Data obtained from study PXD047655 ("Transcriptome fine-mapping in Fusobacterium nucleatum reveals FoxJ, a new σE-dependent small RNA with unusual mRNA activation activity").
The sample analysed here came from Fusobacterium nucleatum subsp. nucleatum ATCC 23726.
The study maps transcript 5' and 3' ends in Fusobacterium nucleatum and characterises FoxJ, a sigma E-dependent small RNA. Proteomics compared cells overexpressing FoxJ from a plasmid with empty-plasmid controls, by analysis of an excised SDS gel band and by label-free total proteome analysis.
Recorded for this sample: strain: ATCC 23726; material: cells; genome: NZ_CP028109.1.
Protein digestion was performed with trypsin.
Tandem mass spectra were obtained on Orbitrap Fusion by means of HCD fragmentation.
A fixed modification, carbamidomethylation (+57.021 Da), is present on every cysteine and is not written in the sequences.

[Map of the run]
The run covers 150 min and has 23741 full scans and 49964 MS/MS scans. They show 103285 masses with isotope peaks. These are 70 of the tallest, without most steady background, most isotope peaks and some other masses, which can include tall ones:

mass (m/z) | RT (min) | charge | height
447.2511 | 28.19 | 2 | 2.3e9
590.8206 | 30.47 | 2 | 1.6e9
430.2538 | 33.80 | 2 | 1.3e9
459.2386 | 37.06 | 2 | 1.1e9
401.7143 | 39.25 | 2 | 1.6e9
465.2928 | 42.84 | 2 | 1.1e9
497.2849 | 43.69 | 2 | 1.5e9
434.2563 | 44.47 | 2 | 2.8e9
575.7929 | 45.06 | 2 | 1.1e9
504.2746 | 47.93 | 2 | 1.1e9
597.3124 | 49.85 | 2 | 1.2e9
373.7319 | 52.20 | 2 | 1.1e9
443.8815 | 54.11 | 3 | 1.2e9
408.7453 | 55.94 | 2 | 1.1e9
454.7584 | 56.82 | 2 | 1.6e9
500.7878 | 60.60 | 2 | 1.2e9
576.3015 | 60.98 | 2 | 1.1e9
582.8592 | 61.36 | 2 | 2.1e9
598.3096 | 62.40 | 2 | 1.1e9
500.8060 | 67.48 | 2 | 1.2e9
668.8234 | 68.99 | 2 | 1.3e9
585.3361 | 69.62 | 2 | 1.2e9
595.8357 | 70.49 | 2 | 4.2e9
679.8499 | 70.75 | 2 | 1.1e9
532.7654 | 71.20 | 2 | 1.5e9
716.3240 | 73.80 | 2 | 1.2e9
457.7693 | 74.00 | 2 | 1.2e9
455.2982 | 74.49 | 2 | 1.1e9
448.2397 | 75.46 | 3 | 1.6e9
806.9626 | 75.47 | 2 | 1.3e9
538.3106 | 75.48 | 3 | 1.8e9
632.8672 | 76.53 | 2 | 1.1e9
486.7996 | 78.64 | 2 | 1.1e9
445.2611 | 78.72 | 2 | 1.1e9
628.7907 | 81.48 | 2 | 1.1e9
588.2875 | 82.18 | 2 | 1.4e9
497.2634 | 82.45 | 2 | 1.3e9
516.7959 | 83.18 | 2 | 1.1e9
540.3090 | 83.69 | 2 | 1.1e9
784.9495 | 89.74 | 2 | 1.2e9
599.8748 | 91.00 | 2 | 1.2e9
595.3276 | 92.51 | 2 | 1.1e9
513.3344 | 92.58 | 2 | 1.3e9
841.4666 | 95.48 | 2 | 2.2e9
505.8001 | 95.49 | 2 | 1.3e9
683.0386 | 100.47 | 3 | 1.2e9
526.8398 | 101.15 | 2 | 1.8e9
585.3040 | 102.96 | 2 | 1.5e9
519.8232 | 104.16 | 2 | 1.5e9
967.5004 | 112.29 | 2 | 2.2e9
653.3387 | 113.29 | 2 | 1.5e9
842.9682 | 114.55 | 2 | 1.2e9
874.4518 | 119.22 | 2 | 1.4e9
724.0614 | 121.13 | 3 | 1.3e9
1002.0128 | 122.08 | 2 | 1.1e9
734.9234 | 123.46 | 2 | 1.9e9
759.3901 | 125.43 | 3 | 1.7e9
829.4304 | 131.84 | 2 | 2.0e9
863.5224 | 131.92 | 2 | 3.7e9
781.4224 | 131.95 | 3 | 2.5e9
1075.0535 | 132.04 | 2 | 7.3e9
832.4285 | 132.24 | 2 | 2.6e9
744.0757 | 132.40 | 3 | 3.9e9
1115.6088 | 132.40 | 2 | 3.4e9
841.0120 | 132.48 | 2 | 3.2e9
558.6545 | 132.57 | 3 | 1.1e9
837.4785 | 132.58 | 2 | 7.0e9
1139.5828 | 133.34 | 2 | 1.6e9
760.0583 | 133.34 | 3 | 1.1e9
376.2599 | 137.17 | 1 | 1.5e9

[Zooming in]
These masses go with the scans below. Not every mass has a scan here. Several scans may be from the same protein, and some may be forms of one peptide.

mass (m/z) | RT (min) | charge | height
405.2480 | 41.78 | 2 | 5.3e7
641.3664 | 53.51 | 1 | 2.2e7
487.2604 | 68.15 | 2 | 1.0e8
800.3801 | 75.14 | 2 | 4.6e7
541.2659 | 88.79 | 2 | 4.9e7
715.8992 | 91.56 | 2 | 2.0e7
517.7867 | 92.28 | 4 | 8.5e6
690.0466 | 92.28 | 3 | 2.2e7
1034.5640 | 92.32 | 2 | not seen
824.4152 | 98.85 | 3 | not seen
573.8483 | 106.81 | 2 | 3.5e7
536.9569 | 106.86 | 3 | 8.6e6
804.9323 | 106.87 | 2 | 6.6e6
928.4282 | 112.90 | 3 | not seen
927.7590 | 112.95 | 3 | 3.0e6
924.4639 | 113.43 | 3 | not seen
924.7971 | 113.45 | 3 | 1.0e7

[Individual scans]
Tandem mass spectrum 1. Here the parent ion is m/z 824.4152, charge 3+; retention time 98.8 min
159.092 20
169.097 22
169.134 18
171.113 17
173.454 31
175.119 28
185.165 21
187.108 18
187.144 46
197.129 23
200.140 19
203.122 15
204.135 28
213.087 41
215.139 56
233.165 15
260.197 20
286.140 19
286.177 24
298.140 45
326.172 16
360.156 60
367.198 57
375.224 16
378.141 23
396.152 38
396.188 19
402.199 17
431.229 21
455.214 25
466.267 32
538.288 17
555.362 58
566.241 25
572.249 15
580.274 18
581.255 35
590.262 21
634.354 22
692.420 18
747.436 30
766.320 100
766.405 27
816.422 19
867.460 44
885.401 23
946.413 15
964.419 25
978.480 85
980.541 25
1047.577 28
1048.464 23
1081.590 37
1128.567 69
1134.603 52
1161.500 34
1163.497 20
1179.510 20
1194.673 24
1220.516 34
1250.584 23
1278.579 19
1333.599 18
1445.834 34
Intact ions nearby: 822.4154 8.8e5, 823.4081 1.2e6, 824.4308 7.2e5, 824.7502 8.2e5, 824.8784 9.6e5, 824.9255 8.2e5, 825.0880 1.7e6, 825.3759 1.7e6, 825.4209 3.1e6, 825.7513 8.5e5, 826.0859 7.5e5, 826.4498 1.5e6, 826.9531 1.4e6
Suggested sequence: not identified
Some peaks fit a peptide that may have been co-isolated: MYRDAEPTQSVLTITSNVVYGK/3 at m/z 824.75, with y2 204.135, y3 367.198, y4 466.267, b4 566.241, b6 766.320, y7 766.405, y8 867.460, b8 964.419, y9 980.541, y10 1081.590, b10 1179.510, y11 1194.673, b11 1278.579

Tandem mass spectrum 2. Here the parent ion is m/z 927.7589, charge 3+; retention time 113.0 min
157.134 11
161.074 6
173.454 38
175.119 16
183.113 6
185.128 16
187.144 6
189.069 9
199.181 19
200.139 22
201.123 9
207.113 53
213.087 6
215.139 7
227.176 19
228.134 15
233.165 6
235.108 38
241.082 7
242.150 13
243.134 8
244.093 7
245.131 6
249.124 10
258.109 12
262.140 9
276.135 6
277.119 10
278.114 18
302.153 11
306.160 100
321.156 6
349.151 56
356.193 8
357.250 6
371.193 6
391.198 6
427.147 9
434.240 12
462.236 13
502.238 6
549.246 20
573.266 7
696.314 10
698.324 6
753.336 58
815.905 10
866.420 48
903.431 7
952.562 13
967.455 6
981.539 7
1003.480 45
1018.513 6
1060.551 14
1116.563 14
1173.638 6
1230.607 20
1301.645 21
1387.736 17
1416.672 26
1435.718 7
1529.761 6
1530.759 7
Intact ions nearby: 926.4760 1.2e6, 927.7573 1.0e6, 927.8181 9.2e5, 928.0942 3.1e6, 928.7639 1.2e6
Suggested sequence: AYNLQEEGMDTLDANLHLGFGADMR - secure, 99%
Source protein: Riboflavin biosynthesis protein RibBA (ribA, D5RAX5)
Explained peaks:
- internal GM-CO, 161.074
- y1, 175.119
- internal TL-CO, 187.144
- internal GM, 189.069
- internal NL-CO, 200.139
- a2, 207.113
- internal TL, 215.139
- internal NL, 228.134
- b2, 235.108
- internal LQ, 242.150
- internal GAD, 244.093
- internal QE, 258.109
- internal FGA, 276.135
- internal YN, 278.114
- y2, 306.160
- a3, 321.156
- b3, 349.151
- internal NLQ, 356.193
- internal LQE, 371.193
- internal YNL, 391.198
- a4, 434.240
- b4, 462.236
- y5, 549.246
- b5-NH3, 573.266
- y6, 696.314
- y7, 753.336
- y15^2, 815.905
- y8, 866.420
- y18^2, 967.455
- y9, 1003.480
- y10, 1116.563
- y11, 1230.607
- y12, 1301.645
- y13, 1416.672
- y14, 1529.761
- y14 isotope, 1530.759

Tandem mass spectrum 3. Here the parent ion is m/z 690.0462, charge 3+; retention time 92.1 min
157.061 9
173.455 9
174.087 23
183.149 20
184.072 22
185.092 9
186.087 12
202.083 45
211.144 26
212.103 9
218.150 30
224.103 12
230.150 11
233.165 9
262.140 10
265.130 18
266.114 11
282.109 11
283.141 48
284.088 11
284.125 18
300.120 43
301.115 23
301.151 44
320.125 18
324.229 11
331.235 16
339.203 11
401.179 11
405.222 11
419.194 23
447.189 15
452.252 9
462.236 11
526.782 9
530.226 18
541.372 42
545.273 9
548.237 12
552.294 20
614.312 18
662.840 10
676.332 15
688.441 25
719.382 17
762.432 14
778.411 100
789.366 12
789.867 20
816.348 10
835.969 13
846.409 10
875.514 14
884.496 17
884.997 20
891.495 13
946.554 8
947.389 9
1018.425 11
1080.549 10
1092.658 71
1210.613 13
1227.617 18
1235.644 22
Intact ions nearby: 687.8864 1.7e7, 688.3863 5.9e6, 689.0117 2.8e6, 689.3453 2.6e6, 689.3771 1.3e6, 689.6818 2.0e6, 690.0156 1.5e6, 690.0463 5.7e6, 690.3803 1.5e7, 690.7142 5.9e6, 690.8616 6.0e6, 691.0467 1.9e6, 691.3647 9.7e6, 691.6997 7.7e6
Suggested sequence: NSVPSDFTKPGHIFPLIAK - probable, 90%
Source protein: Riboflavin biosynthesis protein RibBA (ribA, D5RAX5)
Explained peaks:
- a2, 174.087
- b2-H2O, 184.072
- b2, 202.083
- y2, 218.150
- internal PSD-H2O, 282.109
- b3-H2O, 283.141
- b3-NH3, 284.125
- internal PSD, 300.120
- b3, 301.151
- internal PLI, 324.229
- y3, 331.235
- internal PGHI, 405.222
- internal PSDF, 447.189
- y5, 541.372
- internal PSDFT, 548.237
- internal PGHIF, 552.294
- internal PSDFTK, 676.332
- y6, 688.441
- y15^2, 835.969
- y16^2, 884.496
- y16^2 isotope, 884.997
- y10, 1092.658
Further peaks fit a co-eluting peptide: GIDGFIPTQFASK/2 at m/z 690.86, with y4 452.252, y7 778.411, y8 891.495, y11 1210.613

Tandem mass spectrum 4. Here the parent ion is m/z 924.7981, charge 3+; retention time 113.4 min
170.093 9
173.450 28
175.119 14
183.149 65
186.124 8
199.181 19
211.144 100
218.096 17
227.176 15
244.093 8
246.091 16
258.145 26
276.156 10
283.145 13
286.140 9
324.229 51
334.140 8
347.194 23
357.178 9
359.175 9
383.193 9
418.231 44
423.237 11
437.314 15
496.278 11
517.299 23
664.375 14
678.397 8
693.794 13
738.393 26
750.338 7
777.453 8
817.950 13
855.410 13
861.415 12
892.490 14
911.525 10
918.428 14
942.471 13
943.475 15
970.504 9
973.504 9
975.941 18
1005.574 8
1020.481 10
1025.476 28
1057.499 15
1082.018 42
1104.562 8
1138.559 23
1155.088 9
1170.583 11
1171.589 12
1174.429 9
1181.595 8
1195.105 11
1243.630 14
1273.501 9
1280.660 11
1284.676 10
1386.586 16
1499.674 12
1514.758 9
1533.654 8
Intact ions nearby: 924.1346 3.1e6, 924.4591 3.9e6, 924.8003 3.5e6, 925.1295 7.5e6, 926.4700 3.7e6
Suggested sequence: N[Deamidated]GIPLIIVDDENRENEGDLFVAAEK at M+1 - probable, 90%
Source protein: Riboflavin biosynthesis protein RibBA (ribA, D5RAX5)
Explained peaks:
- a3, 258.145
- y2, 276.156
- b3, 286.140
- internal IPL, 324.229
- y3, 347.194
- b4, 383.193
- y4, 418.231
- internal IPLI, 437.314
- b5, 496.278
- y5, 517.299
- y6, 664.375
- y7, 777.453
- y16^2, 918.428
- y17^2, 975.941
- y18^2, 1025.476
- y19^2, 1082.018
- y20^2, 1138.559
- y21^2, 1195.105
- y22^2, 1243.630

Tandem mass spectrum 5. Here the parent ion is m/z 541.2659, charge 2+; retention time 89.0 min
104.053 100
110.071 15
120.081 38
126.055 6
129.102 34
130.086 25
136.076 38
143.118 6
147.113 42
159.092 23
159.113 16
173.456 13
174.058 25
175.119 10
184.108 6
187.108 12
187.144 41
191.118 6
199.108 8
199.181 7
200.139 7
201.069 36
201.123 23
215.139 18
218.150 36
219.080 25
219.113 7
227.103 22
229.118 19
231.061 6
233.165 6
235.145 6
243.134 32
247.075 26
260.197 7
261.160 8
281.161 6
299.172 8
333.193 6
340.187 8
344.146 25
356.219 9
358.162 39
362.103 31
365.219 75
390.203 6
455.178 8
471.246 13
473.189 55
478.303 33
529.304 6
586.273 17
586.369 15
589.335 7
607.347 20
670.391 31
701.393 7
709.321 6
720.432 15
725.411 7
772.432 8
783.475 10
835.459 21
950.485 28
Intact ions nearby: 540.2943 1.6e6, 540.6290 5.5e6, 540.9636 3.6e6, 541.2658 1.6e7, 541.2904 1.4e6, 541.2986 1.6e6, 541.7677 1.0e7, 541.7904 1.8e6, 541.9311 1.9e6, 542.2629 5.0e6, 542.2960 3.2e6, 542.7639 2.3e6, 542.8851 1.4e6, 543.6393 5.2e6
Suggested sequence: MDDLEIFAK - secure, 99%
Source protein: Riboflavin biosynthesis protein RibBA (ribA, D5RAX5)
Explained peaks:
- imm(M), 104.053
- imm(F), 120.081
- y1-H2O, 129.102
- y1-NH3, 130.086
- y1, 147.113
- internal FA-CO, 191.118
- y2-H2O, 200.139
- y2-NH3, 201.123
- internal LE-CO, 215.139
- y2, 218.150
- a2, 219.080
- internal FA, 219.113
- internal DL, 229.118
- internal DD, 231.061
- internal IF-CO, 233.165
- internal LE, 243.134
- b2, 247.075
- internal IF, 261.160
- internal DDL, 344.146
- internal LEI, 356.219
- internal DLE, 358.162
- b3, 362.103
- y3, 365.219
- internal EIF, 390.203
- internal DLEI, 471.246
- internal DDLE, 473.189
- y4, 478.303
- y5-H2O, 589.335
- y5, 607.347
- y6, 720.432
- y7, 835.459
- y8, 950.485

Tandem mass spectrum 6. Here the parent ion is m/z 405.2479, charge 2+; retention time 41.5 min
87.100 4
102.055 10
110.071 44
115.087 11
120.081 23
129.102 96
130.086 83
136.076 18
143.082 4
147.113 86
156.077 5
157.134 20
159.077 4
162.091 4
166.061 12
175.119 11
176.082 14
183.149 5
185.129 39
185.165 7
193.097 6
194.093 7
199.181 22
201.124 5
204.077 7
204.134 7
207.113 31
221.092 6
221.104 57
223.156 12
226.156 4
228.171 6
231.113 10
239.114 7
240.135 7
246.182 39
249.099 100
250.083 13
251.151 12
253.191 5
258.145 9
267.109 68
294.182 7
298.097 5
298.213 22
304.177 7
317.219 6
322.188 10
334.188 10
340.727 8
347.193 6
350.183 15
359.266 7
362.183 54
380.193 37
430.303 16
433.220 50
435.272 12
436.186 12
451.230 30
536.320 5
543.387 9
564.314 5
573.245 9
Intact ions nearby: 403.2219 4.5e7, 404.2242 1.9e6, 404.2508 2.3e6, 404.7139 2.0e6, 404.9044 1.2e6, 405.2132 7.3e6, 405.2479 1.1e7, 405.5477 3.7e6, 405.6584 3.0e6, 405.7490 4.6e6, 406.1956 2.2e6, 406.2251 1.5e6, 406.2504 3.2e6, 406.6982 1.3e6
Suggested sequence: EHIALVK - secure, 99%
Source protein: Riboflavin biosynthesis protein RibBA (ribA, D5RAX5)
Explained peaks:
- a1, 102.055
- imm(H), 110.071
- y1-H2O, 129.102
- y1-NH3, 130.086
- y1, 147.113
- internal IA-CO, 157.134
- internal IA, 185.129
- internal HI-CO, 223.156
- y2-H2O, 228.171
- a2, 239.114
- y2, 246.182
- b2-H2O, 249.099
- internal HI, 251.151
- b2, 267.109
- internal IAL, 298.213
- internal HIA, 322.188
- y6^2, 340.727
- y3, 359.266
- b3-H2O, 362.183
- b3, 380.193
- y4, 430.303
- b4-H2O, 433.220
- internal HIAL, 435.272
- b4, 451.230
- a5, 536.320
- y5, 543.387
- b5, 564.314

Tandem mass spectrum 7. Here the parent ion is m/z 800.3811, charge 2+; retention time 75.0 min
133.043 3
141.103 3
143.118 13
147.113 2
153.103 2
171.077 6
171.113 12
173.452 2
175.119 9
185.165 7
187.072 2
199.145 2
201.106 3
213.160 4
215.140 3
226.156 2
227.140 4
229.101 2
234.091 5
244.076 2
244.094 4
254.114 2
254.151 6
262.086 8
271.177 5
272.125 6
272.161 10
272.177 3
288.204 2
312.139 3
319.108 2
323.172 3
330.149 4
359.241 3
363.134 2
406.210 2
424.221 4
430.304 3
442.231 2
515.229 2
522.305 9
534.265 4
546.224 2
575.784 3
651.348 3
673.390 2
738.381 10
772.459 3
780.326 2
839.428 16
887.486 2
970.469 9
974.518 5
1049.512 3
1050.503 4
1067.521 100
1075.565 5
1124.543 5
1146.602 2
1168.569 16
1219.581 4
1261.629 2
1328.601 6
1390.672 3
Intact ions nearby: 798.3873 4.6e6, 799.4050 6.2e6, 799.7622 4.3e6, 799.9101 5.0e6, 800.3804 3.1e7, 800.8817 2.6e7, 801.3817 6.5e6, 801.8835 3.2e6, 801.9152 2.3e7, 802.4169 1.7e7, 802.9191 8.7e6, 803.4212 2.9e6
Suggested sequence: GLTCTPMTSEYAIR - secure, 98%
Source protein: Riboflavin biosynthesis protein RibBA (ribA, D5RAX5)
Explained peaks:
- imm(C(cam)), 133.043
- a2, 143.118
- b2-H2O, 153.103
- b2, 171.113
- y1, 175.119
- internal PM-CO, 201.106
- internal LT, 215.140
- internal PM, 229.101
- internal TC-CO, 234.091
- internal TC-H2O, 244.076
- b3-H2O, 254.151
- internal TC, 262.086
- y2-NH3, 271.177
- b3, 272.161
- y2, 288.204
- internal TPM-H2O, 312.139
- internal TPM, 330.149
- y3, 359.241
- internal TCT, 363.134
- b5-H2O, 515.229
- y4, 522.305
- y9^2, 534.265
- internal PMTSE, 546.224
- y10-H2O^2, 575.784
- y5, 651.348
- y6, 738.381
- y7, 839.428
- y8, 970.469
- y9-H2O, 1049.512
- y9-NH3, 1050.503
- y9, 1067.521
- y10, 1168.569
- y11, 1328.601

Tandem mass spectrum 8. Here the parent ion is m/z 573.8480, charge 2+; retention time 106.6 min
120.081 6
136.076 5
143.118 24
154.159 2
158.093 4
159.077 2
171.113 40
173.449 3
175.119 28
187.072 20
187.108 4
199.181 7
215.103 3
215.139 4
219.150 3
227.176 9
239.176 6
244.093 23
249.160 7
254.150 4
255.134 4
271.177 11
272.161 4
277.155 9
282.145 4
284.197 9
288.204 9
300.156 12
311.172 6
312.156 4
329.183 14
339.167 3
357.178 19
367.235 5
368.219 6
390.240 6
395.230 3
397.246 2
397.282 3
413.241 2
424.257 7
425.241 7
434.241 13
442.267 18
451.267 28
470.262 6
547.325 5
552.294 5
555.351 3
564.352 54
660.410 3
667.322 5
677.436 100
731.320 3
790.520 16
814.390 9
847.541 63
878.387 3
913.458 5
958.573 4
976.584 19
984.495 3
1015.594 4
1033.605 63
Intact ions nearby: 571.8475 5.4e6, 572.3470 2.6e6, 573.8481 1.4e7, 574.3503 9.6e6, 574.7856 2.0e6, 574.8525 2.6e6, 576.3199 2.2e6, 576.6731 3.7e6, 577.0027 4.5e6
Suggested sequence: LGEGIILYLR - secure, 99%
Source protein: Riboflavin biosynthesis protein RibBA (ribA, D5RAX5)
Explained peaks:
- imm(Y), 136.076
- a2, 143.118
- y1-NH3, 158.093
- internal GE-CO, 159.077
- b2, 171.113
- y1, 175.119
- internal GE, 187.072
- internal II-CO, 199.181
- internal II, 227.176
- internal GEG, 244.093
- internal LY-CO, 249.160
- y2-NH3, 271.177
- a3, 272.161
- internal LY, 277.155
- b3-H2O, 282.145
- internal GII, 284.197
- y2, 288.204
- b3, 300.156
- a4, 329.183
- b4-H2O, 339.167
- b4, 357.178
- internal ILY, 390.240
- internal GIIL, 397.282
- internal EGII, 413.241
- y3-NH3, 434.241
- a5, 442.267
- y3, 451.267
- b5, 470.262
- y4-NH3, 547.325
- y4, 564.352
- y5-NH3, 660.410
- y5, 677.436
- y6, 790.520
- y7, 847.541
- y8-H2O, 958.573
- y8, 976.584
- y9-H2O, 1015.594
- y9, 1033.605

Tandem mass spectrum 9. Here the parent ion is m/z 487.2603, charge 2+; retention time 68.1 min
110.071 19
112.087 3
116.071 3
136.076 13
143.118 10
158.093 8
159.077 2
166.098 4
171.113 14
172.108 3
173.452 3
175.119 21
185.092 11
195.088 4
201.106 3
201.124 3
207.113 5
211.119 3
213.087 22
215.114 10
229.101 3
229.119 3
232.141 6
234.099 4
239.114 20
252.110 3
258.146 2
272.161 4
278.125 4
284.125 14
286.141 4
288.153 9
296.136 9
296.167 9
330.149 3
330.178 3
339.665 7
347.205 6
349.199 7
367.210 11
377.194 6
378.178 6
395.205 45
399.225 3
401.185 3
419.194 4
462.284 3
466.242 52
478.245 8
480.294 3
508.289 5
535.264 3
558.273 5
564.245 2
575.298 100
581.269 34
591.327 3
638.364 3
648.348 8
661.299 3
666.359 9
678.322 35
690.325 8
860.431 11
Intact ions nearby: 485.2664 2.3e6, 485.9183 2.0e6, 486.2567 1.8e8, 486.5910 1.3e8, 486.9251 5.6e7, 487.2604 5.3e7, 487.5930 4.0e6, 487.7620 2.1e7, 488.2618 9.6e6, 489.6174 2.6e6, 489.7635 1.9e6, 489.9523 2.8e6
Suggested sequence: LGLDPMTAR - secure, 99%
Source protein: Riboflavin biosynthesis protein RibBA (ribA, D5RAX5)
Explained peaks:
- imm(R-NH3), 112.087
- a2, 143.118
- y1-NH3, 158.093
- b2, 171.113
- y1, 175.119
- internal GLD, 286.141
- y5^2, 288.153
- internal PMT, 330.149
- y3-NH3, 330.178
- y3, 347.205
- b4, 399.225
- internal PMTA, 401.185
- y4, 478.245
- y5-NH3, 558.273
- y5, 575.298
- y6, 690.325
- y8, 860.431

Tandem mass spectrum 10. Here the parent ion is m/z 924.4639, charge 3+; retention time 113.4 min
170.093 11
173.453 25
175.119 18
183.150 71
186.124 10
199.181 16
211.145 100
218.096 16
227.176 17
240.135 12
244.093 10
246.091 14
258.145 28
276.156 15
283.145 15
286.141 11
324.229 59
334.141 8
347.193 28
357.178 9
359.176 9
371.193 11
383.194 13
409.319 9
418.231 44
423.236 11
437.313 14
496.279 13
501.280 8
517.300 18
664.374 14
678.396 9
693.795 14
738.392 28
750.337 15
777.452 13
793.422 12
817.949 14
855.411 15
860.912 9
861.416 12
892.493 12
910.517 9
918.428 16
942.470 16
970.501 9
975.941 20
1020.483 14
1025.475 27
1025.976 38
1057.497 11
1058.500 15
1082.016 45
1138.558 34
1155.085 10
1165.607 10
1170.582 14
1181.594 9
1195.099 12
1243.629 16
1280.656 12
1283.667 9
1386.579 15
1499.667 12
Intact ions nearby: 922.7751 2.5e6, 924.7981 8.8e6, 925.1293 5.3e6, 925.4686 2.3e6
Suggested sequence: N[Deamidated]GIPLIIVDDENRENEGDLFVAAEK - uncertain, 50%; or N[Deamidated]GIPLIIVDDENRENEGDIFVAAEK - uncertain, 50%
I/L variants: identical fragment masses.
Source protein: Riboflavin biosynthesis protein RibBA (ribA, D5RAX5)
Explained peaks under the best match:
- a3, 258.145
- y2, 276.156
- b3, 286.141
- internal IPL, 324.229
- y3, 347.193
- internal VAAE, 371.193
- b4, 383.194
- y4, 418.231
- internal IPLI, 437.313
- b5, 496.279
- y5, 517.300
- y6, 664.374
- y7, 777.452
- y15^2, 860.912
- y15^2 isotope, 861.416
- y16^2, 918.428
- y17^2, 975.941
- y18^2, 1025.475
- y18^2 isotope, 1025.976
- y19^2, 1082.016
- y20^2, 1138.558
- y21^2, 1195.099
- y22^2, 1243.629

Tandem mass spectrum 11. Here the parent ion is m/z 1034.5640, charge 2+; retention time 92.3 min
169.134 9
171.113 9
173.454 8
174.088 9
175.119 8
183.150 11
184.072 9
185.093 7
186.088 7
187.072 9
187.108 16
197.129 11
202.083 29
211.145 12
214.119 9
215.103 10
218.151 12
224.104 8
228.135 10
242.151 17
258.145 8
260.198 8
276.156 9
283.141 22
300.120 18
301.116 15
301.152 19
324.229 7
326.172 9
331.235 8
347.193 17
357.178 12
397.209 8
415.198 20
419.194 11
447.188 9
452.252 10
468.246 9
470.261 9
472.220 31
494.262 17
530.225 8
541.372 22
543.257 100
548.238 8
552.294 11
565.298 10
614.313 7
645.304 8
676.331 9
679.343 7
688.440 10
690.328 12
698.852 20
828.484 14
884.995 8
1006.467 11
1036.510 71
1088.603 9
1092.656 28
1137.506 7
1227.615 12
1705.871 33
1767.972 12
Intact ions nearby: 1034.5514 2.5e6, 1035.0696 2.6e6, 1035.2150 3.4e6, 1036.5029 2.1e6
The same neutral mass as scan 3, in a different charge state and at about the same time. Recurring here: that scan's b2, b3, y2, y3, y5, y6 and y10.
Suggested sequence: NSVPSDFTKPGHIFPLIAK - probable, 90%
Source protein: Riboflavin biosynthesis protein RibBA (ribA, D5RAX5)
Explained peaks:
- a2, 174.088
- b2-H2O, 184.072
- b2, 202.083
- y2, 218.151
- b3-H2O, 283.141
- b3, 301.152
- y3, 331.235
- y5, 541.372
- y6, 688.440
- y10, 1092.656
- y16, 1767.972

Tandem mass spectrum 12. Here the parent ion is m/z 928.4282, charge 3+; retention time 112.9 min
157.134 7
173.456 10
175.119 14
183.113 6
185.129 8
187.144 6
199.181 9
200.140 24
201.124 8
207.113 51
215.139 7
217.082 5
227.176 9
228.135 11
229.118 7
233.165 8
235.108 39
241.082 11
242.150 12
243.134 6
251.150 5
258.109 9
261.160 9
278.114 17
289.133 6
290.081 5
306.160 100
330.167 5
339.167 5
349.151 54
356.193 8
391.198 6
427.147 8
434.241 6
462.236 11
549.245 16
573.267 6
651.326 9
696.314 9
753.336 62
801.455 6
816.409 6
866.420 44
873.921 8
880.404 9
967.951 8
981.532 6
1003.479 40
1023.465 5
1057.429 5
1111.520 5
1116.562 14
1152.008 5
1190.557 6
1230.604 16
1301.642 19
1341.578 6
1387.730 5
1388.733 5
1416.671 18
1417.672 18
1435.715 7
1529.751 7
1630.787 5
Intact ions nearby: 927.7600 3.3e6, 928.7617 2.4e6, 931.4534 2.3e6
Suggested sequence: AYNLQEEGMDTLDANLHLGFGADMR at M+2 - secure, 98%
Source protein: Riboflavin biosynthesis protein RibBA (ribA, D5RAX5)
Explained peaks:
- y1, 175.119
- internal TL-CO, 187.144
- internal NL-CO, 200.140
- internal LD-CO, 201.124
- a2, 207.113
- internal TL, 215.139
- internal DT, 217.082
- internal NL, 228.135
- internal LD, 229.118
- b2, 235.108
- internal LQ, 242.150
- internal LH, 251.150
- internal QE, 258.109
- internal YN, 278.114
- y2-NH3, 289.133
- y2, 306.160
- internal DTL, 330.167
- b3, 349.151
- internal NLQ, 356.193
- internal YNL, 391.198
- a4, 434.241
- b4, 462.236
- y5, 549.245
- b5-NH3, 573.267
- y12^2, 651.326
- y6, 696.314
- y7, 753.336
- y8, 866.420
- y9, 1003.479
- y19-NH3^2, 1023.465
- y10, 1116.562
- y21-NH3^2, 1152.008
- y11, 1230.604
- y12, 1301.642
- y13, 1416.671
- y13 isotope, 1417.672
- y14, 1529.751

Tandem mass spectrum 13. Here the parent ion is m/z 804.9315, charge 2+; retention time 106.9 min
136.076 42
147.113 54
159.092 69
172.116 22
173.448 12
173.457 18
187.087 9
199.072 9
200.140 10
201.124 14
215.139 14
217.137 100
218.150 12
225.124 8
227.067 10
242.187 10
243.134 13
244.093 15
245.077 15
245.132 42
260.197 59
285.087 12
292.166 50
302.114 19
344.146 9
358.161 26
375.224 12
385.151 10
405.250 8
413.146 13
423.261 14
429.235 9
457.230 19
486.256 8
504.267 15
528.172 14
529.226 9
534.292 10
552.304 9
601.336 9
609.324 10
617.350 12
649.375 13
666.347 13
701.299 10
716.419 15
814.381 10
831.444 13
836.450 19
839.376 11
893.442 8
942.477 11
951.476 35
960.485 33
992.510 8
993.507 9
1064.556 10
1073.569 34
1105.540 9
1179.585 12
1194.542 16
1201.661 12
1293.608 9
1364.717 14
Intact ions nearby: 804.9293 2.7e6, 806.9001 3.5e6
Suggested sequence: MIYKIEDVLEDIK - secure, 99%
Source protein: Riboflavin biosynthesis protein RibBA (ribA, D5RAX5)
Explained peaks:
- imm(Y), 136.076
- y1, 147.113
- internal IE-CO, 215.139
- a2, 217.137
- internal IE-H2O, 225.124
- y2-H2O, 242.187
- internal IE, 243.134
- b2, 245.132
- y2, 260.197
- internal YK, 292.166
- internal EDV, 344.146
- internal IED, 358.161
- y3, 375.224
- internal IYK, 405.250
- internal IEDV, 457.230
- y4-H2O, 486.256
- y4, 504.267
- internal YKIE, 534.292
- y10^2, 601.336
- y5, 617.350
- b5, 649.375
- y6, 716.419
- y7, 831.444
- b7, 893.442
- y8-H2O, 942.477
- y8, 960.485
- b8, 992.510
- b8 isotope, 993.507
- y9, 1073.569
- y10, 1201.661
- y11, 1364.717
Further peaks fit a co-eluting peptide: EDWDIDGLNEYLK/2 at m/z 805.37, with b2 245.077, y3 423.261, y4 552.304, y5 666.347, y7 836.450, y8 951.476, y9 1064.556, y10 1179.585

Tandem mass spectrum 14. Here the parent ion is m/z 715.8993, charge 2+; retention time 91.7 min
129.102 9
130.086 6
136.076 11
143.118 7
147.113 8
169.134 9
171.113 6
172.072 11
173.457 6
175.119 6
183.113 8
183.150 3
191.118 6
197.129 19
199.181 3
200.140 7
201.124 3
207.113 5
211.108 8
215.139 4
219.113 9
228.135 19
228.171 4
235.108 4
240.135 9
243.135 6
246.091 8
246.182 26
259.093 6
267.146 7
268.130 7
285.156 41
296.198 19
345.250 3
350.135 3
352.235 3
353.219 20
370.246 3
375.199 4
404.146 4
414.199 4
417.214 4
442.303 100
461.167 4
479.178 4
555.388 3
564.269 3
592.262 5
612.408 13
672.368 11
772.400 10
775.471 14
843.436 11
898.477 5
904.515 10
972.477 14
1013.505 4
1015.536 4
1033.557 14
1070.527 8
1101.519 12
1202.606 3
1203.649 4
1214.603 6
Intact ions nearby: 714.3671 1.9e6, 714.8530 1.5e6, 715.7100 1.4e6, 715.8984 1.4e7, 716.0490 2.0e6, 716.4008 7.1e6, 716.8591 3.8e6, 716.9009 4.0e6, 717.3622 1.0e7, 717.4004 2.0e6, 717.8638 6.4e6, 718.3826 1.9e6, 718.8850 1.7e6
Suggested sequence: INGLEEYGIPVVK - secure, 99%
Source protein: Riboflavin biosynthesis protein RibBA (ribA, D5RAX5)
Explained peaks:
- y1-H2O, 129.102
- y1-NH3, 130.086
- imm(Y), 136.076
- internal GL-CO, 143.118
- y1, 147.113
- internal PV-CO, 169.134
- internal GL, 171.113
- internal NG, 172.072
- internal PV, 197.129
- a2, 200.140
- b2-NH3, 211.108
- internal LE-CO, 215.139
- b2, 228.135
- y2-H2O, 228.171
- internal LE, 243.135
- y2, 246.182
- internal EE, 259.093
- b3-H2O, 267.146
- b3-NH3, 268.130
- b3, 285.156
- internal PVV, 296.198
- y3, 345.250
- internal EYG, 350.135
- internal NGLE, 414.199
- y4, 442.303
- internal EEYG, 479.178
- y5, 555.388
- y6, 612.408
- y7, 775.471
- y8, 904.515
- y9, 1033.557
Further peaks fit a co-eluting peptide: FALEEAGYIYTR/2 at m/z 716.86, with y1 175.119, b2 219.113, y6 772.400, y7 843.436, y8 972.477, y9 1101.519, y10 1214.603

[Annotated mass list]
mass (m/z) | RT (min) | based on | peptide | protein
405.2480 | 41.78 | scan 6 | EHIALVK | ribA
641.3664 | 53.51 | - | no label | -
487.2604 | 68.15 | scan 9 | LGLDPMTAR | ribA
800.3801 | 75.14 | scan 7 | GLTCTPMTSEYAIR | ribA
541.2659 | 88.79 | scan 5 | MDDLEIFAK | ribA
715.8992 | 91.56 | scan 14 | INGLEEYGIPVVK | ribA
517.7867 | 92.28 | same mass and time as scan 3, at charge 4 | NSVPSDFTKPGHIFPLIAK | ribA
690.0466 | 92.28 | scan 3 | NSVPSDFTKPGHIFPLIAK | ribA
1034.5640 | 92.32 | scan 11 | NSVPSDFTKPGHIFPLIAK | ribA
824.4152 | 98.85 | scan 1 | no label | -
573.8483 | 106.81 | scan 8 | LGEGIILYLR | ribA
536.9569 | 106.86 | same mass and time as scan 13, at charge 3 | MIYKIEDVLEDIK | ribA
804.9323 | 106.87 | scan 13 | MIYKIEDVLEDIK | ribA
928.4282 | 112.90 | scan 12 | AYNLQEEGMDTLDANLHLGFGADMR at M+2 | ribA
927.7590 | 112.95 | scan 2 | AYNLQEEGMDTLDANLHLGFGADMR | ribA
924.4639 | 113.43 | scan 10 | N[Deamidated]GIPLIIVDDENRENEGDLFVAAEK (I or L uncertain) | ribA
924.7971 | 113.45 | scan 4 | N[Deamidated]GIPLIIVDDENRENEGDLFVAAEK at M+1 | ribA

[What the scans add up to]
- Scans 2, 3, 4, 5, 6, 7, 8, 9, 10, 11, 12, 13 and 14: 10 peptides of Riboflavin biosynthesis protein RibBA (ribA, D5RAX5). These scans cover residues 1-38, 53-75, 114-132, 174-182, 233-239, 283-292, 306-330 and 357-369 of its 399 residues.